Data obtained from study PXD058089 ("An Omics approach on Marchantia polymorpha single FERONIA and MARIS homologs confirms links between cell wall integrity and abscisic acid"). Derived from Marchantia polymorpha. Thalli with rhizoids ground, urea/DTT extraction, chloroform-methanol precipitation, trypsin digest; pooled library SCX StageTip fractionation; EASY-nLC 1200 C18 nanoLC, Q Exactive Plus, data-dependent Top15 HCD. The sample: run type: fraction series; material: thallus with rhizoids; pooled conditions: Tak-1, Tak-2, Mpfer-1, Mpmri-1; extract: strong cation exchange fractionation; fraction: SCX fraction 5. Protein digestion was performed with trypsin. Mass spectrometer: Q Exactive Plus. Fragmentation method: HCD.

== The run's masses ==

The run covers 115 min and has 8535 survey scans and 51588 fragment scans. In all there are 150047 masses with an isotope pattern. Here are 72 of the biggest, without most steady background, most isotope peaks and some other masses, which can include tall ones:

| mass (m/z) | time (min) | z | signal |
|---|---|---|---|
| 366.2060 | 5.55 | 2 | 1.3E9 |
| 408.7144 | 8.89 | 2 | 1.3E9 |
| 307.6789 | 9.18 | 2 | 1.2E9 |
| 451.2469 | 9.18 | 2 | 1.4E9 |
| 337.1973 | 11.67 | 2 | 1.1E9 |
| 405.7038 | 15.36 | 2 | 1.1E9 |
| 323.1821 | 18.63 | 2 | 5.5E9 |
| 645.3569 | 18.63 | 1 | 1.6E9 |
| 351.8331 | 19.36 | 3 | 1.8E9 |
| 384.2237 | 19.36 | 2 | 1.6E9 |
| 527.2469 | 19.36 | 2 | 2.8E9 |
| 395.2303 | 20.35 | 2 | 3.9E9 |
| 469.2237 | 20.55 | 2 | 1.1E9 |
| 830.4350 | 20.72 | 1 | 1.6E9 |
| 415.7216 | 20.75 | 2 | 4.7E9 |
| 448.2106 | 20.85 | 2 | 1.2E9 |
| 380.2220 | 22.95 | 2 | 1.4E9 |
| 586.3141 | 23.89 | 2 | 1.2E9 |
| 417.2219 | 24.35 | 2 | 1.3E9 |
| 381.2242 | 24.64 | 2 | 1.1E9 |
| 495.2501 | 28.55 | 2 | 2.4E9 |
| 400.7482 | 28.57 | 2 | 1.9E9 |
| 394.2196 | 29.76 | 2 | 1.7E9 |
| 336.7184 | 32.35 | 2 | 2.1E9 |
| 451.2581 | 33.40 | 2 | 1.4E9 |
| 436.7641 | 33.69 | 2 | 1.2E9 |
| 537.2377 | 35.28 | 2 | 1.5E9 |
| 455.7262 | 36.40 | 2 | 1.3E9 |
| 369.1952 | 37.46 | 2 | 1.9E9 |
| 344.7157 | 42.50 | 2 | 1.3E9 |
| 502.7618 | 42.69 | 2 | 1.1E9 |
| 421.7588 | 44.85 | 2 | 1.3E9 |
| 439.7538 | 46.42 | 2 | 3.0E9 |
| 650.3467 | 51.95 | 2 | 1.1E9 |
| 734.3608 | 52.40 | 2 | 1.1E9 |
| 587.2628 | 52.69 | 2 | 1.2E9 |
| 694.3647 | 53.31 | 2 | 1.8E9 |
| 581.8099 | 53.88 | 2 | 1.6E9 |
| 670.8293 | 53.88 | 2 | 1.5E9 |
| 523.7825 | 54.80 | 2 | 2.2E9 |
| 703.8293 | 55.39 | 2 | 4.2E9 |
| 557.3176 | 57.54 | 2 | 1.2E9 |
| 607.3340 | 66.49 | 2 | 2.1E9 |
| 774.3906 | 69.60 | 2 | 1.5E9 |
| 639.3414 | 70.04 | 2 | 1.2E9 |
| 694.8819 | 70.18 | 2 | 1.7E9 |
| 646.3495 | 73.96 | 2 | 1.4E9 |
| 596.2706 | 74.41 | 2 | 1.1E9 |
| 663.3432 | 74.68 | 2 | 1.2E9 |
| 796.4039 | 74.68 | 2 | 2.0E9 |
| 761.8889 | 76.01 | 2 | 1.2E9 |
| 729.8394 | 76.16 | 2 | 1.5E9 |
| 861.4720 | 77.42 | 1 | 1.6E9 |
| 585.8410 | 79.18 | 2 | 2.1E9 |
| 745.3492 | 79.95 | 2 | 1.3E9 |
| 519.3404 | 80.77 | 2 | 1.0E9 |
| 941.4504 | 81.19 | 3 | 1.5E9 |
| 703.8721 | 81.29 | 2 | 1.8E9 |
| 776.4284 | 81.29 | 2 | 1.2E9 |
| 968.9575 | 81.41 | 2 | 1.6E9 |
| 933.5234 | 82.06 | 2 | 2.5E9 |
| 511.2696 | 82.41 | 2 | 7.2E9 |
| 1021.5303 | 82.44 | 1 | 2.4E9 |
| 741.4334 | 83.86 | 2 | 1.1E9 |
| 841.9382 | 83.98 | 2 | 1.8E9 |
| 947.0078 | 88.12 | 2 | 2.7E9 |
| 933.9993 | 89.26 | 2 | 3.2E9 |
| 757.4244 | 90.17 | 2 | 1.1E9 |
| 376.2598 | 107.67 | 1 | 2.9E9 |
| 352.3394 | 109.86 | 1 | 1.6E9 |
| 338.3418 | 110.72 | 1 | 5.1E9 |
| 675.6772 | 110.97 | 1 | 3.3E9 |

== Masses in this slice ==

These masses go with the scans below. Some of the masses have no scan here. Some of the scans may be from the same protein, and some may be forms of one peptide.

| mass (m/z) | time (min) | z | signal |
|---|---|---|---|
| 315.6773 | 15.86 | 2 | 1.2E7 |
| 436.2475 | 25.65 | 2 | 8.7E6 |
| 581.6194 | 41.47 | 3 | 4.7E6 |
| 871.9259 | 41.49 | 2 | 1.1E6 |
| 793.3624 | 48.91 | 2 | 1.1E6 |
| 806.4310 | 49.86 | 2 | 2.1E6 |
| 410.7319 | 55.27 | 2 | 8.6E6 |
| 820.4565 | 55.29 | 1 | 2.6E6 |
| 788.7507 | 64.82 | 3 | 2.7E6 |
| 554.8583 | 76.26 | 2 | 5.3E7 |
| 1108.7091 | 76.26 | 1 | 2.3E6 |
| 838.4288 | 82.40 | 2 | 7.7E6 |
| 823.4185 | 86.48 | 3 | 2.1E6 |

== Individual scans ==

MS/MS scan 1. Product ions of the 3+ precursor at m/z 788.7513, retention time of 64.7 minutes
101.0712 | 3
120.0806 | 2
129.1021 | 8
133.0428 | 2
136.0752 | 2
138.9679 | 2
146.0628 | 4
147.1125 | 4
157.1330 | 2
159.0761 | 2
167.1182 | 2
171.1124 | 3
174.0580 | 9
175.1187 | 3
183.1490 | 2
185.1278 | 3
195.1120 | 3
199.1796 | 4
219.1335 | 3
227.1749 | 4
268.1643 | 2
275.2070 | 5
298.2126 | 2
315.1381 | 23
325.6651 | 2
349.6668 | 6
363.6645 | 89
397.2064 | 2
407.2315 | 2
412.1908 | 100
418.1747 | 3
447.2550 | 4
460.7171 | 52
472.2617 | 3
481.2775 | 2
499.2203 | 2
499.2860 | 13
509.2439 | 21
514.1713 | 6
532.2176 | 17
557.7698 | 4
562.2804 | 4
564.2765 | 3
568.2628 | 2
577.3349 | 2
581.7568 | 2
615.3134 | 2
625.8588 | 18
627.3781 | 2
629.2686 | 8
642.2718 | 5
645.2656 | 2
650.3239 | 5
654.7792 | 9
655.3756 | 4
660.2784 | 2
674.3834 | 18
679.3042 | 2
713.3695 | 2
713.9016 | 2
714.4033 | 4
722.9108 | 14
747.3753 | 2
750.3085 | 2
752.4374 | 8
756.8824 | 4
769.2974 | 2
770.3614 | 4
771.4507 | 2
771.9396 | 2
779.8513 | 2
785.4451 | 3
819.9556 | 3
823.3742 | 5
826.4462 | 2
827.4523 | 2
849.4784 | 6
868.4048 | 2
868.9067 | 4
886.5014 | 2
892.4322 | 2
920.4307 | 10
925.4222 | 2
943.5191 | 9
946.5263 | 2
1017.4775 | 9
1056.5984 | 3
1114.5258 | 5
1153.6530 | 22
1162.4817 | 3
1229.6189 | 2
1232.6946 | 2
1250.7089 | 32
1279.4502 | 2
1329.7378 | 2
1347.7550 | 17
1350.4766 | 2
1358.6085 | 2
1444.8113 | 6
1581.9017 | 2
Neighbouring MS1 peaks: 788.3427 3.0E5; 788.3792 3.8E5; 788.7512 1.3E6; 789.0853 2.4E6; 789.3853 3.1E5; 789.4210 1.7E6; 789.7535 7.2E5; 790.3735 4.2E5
Peak identities: y1 = 147.1125, y5 = 499.2860, y6 = 627.3781, y8 = 785.4451, y9 = 886.5014, y10 = 943.5191, y10^2 = 472.2617, y11 = 1056.5984, y12 = 1153.6530, y12^2 = 577.3349, y13 = 1250.7089, y13^2 = 625.8588, y14 = 1347.7550, y14^2 = 674.3834, y15 = 1444.8113, y15^2 = 722.9108, y17^2 = 819.9556, b1 = 174.0580, b4 = 532.2176, b5 = 629.2686, b5^2 = 315.1381, b6^2 = 363.6645, b7 = 823.3742, b7^2 = 412.1908, b8 = 920.4307, b8^2 = 460.7171, b9 = 1017.4775, b9^2 = 509.2439, b10 = 1114.5258, b10^2 = 557.7698, y1-18 = 129.1021, y5-18 = 481.2775, y13-18 = 1232.6946, y14-18 = 1329.7378, y15-18^2 = 713.9016, a1 = 146.0628, a8 = 892.4322, internal-GT = 159.0761, internal-PP-28 = 167.1182, internal-LG = 171.1124, internal-PP = 195.1120, internal-PLG = 268.1643
Call: (ac)-MDSRPPPPPPPPLGTASKPPSAK, 0.99

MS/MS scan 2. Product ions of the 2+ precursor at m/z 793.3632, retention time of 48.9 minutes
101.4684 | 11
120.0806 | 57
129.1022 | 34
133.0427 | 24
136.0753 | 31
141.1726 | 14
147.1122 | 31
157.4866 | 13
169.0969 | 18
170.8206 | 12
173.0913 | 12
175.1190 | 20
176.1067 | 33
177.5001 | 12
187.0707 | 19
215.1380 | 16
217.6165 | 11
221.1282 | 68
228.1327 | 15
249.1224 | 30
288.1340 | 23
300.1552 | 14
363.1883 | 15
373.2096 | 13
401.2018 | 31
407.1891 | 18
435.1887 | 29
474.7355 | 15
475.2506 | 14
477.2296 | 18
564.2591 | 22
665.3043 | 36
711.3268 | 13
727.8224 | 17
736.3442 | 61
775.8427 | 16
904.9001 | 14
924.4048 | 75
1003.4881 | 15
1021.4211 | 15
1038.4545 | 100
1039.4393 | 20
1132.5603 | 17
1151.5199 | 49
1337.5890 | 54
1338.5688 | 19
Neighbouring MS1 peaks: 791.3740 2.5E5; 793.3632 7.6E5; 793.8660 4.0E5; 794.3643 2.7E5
Peak identities: y1 = 147.1122, y3 = 363.1883, y4 = 477.2296, y5 = 564.2591, y6 = 665.3043, y7 = 736.3442, y9 = 924.4048, y10 = 1038.4545, y11 = 1151.5199, y13 = 1337.5890, b2 = 249.1224, b4 = 435.1887, y1-18 = 129.1022, y10-17 = 1021.4211, y14-17^2 = 711.3268, b3-18 = 288.1340, a2 = 221.1282, a4 = 407.1891, internal-AT = 173.0913, internal-GE = 187.0707, internal-LN = 228.1327, internal-GEL = 300.1552, internal-TGEL = 401.2018, imm. F = 120.0806
Call: FTGELNGMATSNSEK, 0.99

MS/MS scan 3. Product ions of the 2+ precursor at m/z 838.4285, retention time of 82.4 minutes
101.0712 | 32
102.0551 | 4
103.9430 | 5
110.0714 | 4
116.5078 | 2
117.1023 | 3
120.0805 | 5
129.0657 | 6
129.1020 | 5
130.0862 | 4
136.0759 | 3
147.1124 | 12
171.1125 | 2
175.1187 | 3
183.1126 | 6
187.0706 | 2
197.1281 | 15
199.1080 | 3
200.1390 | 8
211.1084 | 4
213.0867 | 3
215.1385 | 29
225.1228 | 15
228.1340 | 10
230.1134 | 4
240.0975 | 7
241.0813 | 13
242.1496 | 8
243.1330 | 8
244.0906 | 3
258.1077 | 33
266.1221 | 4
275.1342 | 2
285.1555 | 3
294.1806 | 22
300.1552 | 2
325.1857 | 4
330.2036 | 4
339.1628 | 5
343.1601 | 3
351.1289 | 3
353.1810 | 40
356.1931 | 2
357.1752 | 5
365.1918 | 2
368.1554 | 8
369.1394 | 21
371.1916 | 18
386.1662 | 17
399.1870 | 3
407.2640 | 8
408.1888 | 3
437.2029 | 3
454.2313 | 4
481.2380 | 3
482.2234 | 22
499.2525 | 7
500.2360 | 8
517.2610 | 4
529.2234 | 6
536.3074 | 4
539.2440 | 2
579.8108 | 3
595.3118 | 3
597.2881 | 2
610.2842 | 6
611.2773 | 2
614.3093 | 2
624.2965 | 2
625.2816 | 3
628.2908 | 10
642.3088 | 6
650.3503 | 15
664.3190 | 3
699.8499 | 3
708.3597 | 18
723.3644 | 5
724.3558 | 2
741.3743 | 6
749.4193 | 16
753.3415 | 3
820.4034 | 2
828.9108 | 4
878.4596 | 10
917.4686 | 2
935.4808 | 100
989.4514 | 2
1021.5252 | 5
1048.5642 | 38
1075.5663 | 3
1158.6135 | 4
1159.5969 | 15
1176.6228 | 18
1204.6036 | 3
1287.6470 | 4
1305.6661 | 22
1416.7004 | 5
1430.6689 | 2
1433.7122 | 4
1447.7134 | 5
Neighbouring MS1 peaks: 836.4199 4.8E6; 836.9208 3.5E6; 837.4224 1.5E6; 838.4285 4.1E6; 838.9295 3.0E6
Peak identities: y1 = 147.1124, y2 = 294.1806, y3 = 407.2640, y4 = 536.3074, y5 = 650.3503, y6 = 749.4193, y7 = 878.4596, y8 = 935.4808, y9 = 1048.5642, y10 = 1176.6228, y11 = 1305.6661, y12 = 1433.7122, b2 = 243.1330, b3 = 371.1916, b4 = 500.2360, b5 = 628.2908, b6 = 741.3743, y1-18 = 129.1020, y1-17 = 130.0862, y8-18 = 917.4686, y10-18 = 1158.6135, y10-17 = 1159.5969, y10-18^2 = 579.8108, y11-18 = 1287.6470, y12-17 = 1416.7004, y12-18^2 = 708.3597, b2-18 = 225.1228, b3-18 = 353.1810, b4-18 = 482.2234, b5-18 = 610.2842, b6-18 = 723.3644, b6-17 = 724.3558, a1 = 102.0551, a2 = 215.1385, internal-IG = 171.1125, internal-GE = 187.0706, internal-QE-28 = 230.1134, internal-QE-18 = 240.0975, internal-IQ = 242.1496, internal-NE = 244.0906, internal-QE = 258.1077, internal-IGE = 300.1552, internal-NEI-18 = 339.1628, internal-EVN = 343.1601, internal-NEI = 357.1752, internal-QEQ-18 = 368.1554, internal-QEQ = 386.1662, internal-IQEQ = 499.2525, imm. Q = 101.0712, imm. F = 120.0805
Call: EIQEQIGEVNEIFK, 0.99

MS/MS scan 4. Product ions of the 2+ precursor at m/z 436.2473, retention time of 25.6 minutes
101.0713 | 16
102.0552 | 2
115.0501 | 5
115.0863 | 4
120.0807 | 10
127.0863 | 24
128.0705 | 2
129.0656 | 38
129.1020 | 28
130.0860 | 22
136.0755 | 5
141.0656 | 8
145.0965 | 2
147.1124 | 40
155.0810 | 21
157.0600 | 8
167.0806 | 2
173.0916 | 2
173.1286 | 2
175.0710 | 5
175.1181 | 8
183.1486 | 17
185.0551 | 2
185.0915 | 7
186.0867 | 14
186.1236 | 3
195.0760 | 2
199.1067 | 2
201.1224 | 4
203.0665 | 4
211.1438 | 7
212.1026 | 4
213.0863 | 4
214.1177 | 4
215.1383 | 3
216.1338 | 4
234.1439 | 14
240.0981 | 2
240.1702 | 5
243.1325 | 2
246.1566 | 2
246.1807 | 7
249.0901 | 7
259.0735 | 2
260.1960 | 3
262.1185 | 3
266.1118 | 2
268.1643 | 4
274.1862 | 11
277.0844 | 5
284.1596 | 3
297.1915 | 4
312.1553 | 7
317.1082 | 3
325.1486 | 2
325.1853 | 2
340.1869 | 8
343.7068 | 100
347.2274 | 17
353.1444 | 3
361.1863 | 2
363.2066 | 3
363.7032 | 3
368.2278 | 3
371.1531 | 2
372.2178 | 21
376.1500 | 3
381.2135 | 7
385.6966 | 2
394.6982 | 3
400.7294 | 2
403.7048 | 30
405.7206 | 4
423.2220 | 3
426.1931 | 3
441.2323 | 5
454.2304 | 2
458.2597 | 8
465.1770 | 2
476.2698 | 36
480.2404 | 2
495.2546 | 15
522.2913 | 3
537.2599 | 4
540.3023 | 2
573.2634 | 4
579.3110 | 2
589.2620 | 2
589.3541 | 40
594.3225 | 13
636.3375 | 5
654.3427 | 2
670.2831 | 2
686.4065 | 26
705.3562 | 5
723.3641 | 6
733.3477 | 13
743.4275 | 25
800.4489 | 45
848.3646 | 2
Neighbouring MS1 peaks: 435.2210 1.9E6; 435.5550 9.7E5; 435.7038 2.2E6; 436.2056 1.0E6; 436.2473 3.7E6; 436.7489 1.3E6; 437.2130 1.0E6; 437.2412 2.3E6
Peak identities: y1 = 147.1124, y2 = 246.1807, y3 = 347.2274, y4 = 476.2698, y5 = 589.3541, y6 = 686.4065, y6^2 = 343.7068, y7 = 743.4275, y7^2 = 372.2178, y8 = 800.4489, y8^2 = 400.7294, b2 = 129.0656, b3 = 186.0867, y1-18 = 129.1020, y1-17 = 130.0860, y4-18 = 458.2597, y7-17^2 = 363.7032, a2 = 101.0713, internal-GG = 115.0501, internal-GP-28 = 127.0863, internal-GP = 155.0810, internal-TV-28 = 173.1286, internal-PI-28 = 183.1486, internal-TV = 201.1224, internal-PI = 211.1438, internal-GGP = 212.1026, internal-IE-28 = 215.1383, internal-IE = 243.1325, internal-GPI = 268.1643, internal-GGPI = 325.1853, internal-PIE = 340.1869, internal-PIET = 441.2323, internal-PIETV = 540.3023, imm. E = 102.0552
Call: AGGPIETVK, 0.99

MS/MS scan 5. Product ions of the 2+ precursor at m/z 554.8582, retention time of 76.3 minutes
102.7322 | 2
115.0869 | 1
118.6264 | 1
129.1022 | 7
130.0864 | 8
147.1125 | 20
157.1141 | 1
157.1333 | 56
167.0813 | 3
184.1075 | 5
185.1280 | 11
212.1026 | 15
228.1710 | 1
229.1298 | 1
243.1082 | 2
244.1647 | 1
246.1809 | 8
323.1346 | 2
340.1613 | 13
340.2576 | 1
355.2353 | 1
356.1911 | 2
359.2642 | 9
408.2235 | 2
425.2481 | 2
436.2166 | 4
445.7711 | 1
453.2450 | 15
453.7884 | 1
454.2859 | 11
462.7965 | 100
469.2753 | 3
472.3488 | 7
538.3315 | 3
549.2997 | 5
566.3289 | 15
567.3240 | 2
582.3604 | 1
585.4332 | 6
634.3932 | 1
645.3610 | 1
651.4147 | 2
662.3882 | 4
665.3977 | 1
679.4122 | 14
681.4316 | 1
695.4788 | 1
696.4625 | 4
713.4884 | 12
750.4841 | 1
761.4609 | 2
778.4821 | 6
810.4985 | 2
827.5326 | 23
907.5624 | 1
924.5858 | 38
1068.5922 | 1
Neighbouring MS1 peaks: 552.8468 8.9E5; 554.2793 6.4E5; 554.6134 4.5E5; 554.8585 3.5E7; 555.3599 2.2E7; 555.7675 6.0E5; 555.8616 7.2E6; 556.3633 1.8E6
Peak identities: y1 = 147.1125, y2 = 246.1809, y3 = 359.2642, y4 = 472.3488, y5 = 585.4332, y6 = 713.4884, y7 = 827.5326, y8 = 924.5858, y8^2 = 462.7965, b2 = 185.1280, y1-18 = 129.1022, y1-17 = 130.0864, y2-18 = 228.1710, y6-17 = 696.4625, y8-17 = 907.5624, y8-17^2 = 454.2859, a2 = 157.1333, internal-PN-28 = 184.1075, internal-PN = 212.1026, internal-NQ = 243.1082, internal-PNQ = 340.1613, internal-LIL = 340.2576, internal-QLI = 355.2353, internal-NQL = 356.1911, internal-IPNQ = 453.2450, internal-NQLI = 469.2753, internal-PNQLI = 566.3289, internal-PNQLIL = 679.4122
Call: AIPNQLILVK, 0.99

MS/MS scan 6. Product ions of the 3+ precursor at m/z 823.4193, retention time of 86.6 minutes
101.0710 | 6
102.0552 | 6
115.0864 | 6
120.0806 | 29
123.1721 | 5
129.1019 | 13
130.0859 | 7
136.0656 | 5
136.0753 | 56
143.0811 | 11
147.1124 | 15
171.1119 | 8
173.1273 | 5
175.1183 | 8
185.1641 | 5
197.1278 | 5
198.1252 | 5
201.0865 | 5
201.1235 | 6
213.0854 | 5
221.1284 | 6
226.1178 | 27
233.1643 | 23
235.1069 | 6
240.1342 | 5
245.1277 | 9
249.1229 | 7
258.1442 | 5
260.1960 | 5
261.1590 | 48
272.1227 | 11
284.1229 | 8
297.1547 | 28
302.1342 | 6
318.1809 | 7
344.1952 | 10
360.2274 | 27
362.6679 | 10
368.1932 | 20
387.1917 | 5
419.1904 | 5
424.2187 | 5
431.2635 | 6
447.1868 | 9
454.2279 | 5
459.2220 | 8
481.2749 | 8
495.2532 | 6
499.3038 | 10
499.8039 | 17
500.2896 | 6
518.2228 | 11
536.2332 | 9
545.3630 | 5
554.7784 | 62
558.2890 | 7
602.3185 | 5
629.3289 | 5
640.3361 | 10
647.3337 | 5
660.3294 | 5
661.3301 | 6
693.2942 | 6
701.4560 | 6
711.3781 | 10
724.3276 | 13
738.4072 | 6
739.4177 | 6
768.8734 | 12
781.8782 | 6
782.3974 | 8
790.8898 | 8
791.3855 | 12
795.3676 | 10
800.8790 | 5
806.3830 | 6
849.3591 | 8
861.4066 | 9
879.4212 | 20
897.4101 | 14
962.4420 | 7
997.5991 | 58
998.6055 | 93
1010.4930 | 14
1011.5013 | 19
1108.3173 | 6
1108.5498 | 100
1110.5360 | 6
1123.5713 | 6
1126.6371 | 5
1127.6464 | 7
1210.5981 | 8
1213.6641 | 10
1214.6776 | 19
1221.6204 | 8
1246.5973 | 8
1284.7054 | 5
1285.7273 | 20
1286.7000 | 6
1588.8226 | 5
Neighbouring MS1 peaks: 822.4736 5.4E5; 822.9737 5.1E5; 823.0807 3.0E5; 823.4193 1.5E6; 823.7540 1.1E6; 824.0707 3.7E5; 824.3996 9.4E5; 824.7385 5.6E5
Peak identities: y1 = 147.1124, y2 = 260.1960, y9 = 1011.5013, y10 = 1108.5498, y10^2 = 554.7784, y15 = 1588.8226, b3 = 302.1342, b5 = 536.2332, b8 = 879.4212, b12 = 1246.5973, y1-18 = 129.1019, y1-17 = 130.0859, y8-17 = 897.4101, y11-18^2 = 602.3185, b2-18 = 213.0854, b3-18 = 284.1229, b4-18 = 447.1868, b5-18 = 518.2228, b8-18 = 861.4066, a1 = 102.0552, internal-PQA = 297.1547, internal-PFV = 344.1952, internal-PQAA = 368.1932, internal-PQAAL = 481.2749, imm. Q = 101.0710, imm. F = 120.0806, imm. Y = 136.0753
Call: ETAYAPFVPQAALPPSYTSSELK isolated at M+1, 0.90

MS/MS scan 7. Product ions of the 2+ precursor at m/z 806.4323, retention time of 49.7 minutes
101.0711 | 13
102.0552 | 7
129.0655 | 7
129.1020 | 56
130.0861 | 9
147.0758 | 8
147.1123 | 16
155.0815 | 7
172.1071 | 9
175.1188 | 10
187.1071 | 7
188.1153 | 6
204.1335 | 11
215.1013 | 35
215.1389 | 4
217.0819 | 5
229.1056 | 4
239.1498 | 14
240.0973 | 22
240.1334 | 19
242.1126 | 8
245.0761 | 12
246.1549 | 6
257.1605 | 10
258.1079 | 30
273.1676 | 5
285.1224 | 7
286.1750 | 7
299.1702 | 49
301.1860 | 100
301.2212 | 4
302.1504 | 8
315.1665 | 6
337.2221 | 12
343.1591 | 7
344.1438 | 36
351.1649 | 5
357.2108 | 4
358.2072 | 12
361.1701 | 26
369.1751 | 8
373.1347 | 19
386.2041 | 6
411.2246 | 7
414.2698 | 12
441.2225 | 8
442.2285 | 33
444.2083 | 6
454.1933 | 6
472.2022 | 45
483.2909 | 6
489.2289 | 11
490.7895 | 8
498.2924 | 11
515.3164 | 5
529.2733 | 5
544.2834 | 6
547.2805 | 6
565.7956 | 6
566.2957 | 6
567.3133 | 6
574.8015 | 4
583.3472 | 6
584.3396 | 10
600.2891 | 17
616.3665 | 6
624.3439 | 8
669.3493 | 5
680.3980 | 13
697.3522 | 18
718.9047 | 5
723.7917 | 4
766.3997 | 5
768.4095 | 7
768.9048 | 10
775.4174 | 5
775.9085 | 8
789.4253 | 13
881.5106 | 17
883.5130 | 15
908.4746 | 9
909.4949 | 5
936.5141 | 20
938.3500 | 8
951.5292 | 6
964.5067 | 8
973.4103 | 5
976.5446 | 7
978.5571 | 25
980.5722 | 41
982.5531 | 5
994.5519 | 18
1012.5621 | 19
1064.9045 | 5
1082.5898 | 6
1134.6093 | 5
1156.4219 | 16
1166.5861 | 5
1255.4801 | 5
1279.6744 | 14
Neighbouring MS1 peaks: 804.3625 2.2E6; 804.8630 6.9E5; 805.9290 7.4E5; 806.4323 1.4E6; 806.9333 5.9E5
Peak identities: no assignments
Call: unassigned

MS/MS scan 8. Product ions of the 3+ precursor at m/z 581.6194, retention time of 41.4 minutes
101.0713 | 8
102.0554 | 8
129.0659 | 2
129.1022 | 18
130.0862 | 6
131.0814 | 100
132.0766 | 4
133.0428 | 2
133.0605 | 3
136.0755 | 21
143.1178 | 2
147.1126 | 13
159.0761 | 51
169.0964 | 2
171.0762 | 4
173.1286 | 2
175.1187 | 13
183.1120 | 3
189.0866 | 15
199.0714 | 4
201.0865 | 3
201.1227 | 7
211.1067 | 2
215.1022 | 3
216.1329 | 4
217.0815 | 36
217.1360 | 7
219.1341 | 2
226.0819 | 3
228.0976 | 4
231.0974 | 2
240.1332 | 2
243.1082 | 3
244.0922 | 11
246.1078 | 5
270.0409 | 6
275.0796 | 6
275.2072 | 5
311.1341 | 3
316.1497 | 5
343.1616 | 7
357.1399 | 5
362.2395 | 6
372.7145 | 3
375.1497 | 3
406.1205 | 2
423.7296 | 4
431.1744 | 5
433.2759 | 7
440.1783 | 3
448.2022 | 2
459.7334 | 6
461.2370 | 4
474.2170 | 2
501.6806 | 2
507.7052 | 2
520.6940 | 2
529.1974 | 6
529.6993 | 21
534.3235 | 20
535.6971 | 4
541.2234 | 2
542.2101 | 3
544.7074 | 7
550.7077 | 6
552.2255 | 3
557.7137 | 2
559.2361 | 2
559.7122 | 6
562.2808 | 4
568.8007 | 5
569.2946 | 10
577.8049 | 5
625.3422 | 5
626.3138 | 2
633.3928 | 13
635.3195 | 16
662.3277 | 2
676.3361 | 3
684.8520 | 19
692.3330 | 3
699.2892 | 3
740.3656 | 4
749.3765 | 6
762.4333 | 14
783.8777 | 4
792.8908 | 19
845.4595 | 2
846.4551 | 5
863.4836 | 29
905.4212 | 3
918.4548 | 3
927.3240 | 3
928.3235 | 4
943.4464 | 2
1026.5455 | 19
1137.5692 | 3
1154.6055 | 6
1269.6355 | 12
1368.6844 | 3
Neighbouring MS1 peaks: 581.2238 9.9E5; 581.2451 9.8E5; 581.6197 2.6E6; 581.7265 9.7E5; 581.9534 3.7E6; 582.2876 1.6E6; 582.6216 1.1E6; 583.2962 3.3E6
Peak identities: y1 = 147.1126, y2 = 275.2072, y3 = 362.2395, y4 = 433.2759, y5 = 534.3235, y6 = 633.3928, y7 = 762.4333, y8 = 863.4836, y9 = 1026.5455, y10 = 1154.6055, y10^2 = 577.8049, y11 = 1269.6355, y11^2 = 635.3195, y12^2 = 684.8520, y13^2 = 749.3765, y14^2 = 792.8908, b2 = 159.0761, b3 = 246.1078, b4 = 375.1497, b5 = 474.2170, y1-18 = 129.1022, y1-17 = 130.0862, y7-18^2 = 372.7145, y8-17 = 846.4551, y8-17^2 = 423.7296, y10-17 = 1137.5692, y10-18^2 = 568.8007, y10-17^2 = 569.2946, y11-18^2 = 626.3138, y12-17^2 = 676.3361, y13-18^2 = 740.3656, y14-18^2 = 783.8777, b3-18 = 228.0976, b4-18 = 357.1399, b7-18 = 699.2892, a2 = 131.0814, internal-VT-28 = 173.1286, internal-VT-18 = 183.1120, internal-SE-28 = 189.0866, internal-SE-18 = 199.0714, internal-VT = 201.1227, internal-VD = 215.1022, internal-SK = 216.1329, internal-SE = 217.0815, internal-TE = 231.0974, internal-DQ = 244.0922, internal-SEV = 316.1497, internal-VDQ = 343.1616, internal-SEVD = 431.1744, imm. Q = 101.0713, imm. E = 102.0554, imm. Y = 136.0755
Call: SASEVDQYTEVTASKK, 0.99

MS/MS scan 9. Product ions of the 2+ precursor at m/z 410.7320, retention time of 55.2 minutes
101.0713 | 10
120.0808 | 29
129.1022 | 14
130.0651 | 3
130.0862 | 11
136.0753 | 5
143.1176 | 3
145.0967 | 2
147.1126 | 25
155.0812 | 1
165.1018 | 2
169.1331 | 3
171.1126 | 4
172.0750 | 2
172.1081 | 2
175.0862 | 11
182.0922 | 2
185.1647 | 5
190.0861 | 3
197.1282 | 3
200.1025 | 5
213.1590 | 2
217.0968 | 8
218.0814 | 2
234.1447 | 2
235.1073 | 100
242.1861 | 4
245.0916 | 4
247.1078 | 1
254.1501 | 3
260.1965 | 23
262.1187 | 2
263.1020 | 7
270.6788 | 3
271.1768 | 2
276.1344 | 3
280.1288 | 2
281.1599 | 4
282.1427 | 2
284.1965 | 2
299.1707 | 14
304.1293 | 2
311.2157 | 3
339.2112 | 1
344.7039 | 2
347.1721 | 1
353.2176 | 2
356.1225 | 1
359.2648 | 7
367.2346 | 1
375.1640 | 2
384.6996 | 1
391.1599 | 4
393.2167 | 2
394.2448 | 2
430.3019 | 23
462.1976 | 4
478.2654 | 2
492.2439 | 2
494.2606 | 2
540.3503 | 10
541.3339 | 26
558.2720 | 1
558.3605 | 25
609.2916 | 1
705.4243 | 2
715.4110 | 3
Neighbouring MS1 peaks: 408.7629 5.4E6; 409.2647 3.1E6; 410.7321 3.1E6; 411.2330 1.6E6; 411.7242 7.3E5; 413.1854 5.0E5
Peak identities: y1 = 147.1126, y2 = 260.1965, y3 = 359.2648, y4 = 430.3019, y5 = 558.3605, y6 = 705.4243, y6^2 = 353.2176, b2 = 263.1020, b3 = 391.1599, b4 = 462.1976, y1-18 = 129.1022, y1-17 = 130.0862, y2-18 = 242.1861, y5-17 = 541.3339, y6-17^2 = 344.7039, b2-18 = 245.0916, a2 = 235.1073, internal-AV-28 = 143.1176, internal-AV = 171.1126, internal-QA-28 = 172.1081, internal-VL-28 = 185.1647, internal-QA = 200.1025, internal-VL = 213.1590, internal-FQ = 276.1344, internal-AVL = 284.1965, internal-QAV = 299.1707, internal-FQA = 347.1721, imm. Q = 101.0713, imm. F = 120.0808
Call: DFQAVLK, 0.99

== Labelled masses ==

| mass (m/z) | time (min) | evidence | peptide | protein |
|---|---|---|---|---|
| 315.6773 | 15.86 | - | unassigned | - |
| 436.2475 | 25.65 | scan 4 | AGGPIETVK | HTH cro/C1-type domain-containing protein (A0A176VQ67) |
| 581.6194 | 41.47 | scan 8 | SASEVDQYTEVTASKK | t-SNARE coiled-coil homology domain-containing protein (A0A176W087) |
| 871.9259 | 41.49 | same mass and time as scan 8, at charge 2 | SASEVDQYTEVTASKK | t-SNARE coiled-coil homology domain-containing protein (A0A176W087) |
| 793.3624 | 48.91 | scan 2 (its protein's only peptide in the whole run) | FTGELNGMATSNSEK | Uncharacterized protein (A0AAF6AU10) (rests on one peptide) |
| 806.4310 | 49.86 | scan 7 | unassigned | - |
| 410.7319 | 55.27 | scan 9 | DFQAVLK | t-SNARE coiled-coil homology domain-containing protein (A0A176W087) |
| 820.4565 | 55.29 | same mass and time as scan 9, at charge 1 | DFQAVLK | t-SNARE coiled-coil homology domain-containing protein (A0A176W087) |
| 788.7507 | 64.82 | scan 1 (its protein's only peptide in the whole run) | (ac)-MDSRPPPPPPPPLGTASKPPSAK | Uncharacterized protein (A0A176WCL3) (rests on one peptide) |
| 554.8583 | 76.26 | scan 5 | AIPNQLILVK | HTH cro/C1-type domain-containing protein (A0A176VQ67) |
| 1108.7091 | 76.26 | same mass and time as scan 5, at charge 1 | AIPNQLILVK | HTH cro/C1-type domain-containing protein (A0A176VQ67) |
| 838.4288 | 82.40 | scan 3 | EIQEQIGEVNEIFK | t-SNARE coiled-coil homology domain-containing protein (A0A176W087) |
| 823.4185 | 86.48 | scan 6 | ETAYAPFVPQAALPPSYTSSELK isolated at M+1 | t-SNARE coiled-coil homology domain-containing protein (A0A176W087) |

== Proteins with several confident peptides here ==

- Scans 3, 6, 8 and 9: 4 peptides of t-SNARE coiled-coil homology domain-containing protein (AXG93_3437s1120, A0A176W087). These scans cover residues 82-97, 106-112, 125-147 and 191-204 of its 272 residues.
- Scans 4 and 5: 2 peptides of HTH cro/C1-type domain-containing protein (AXG93_2423s1320, A0A176VQ67). These scans cover residues 38-46 and 120-129 of its 147 residues.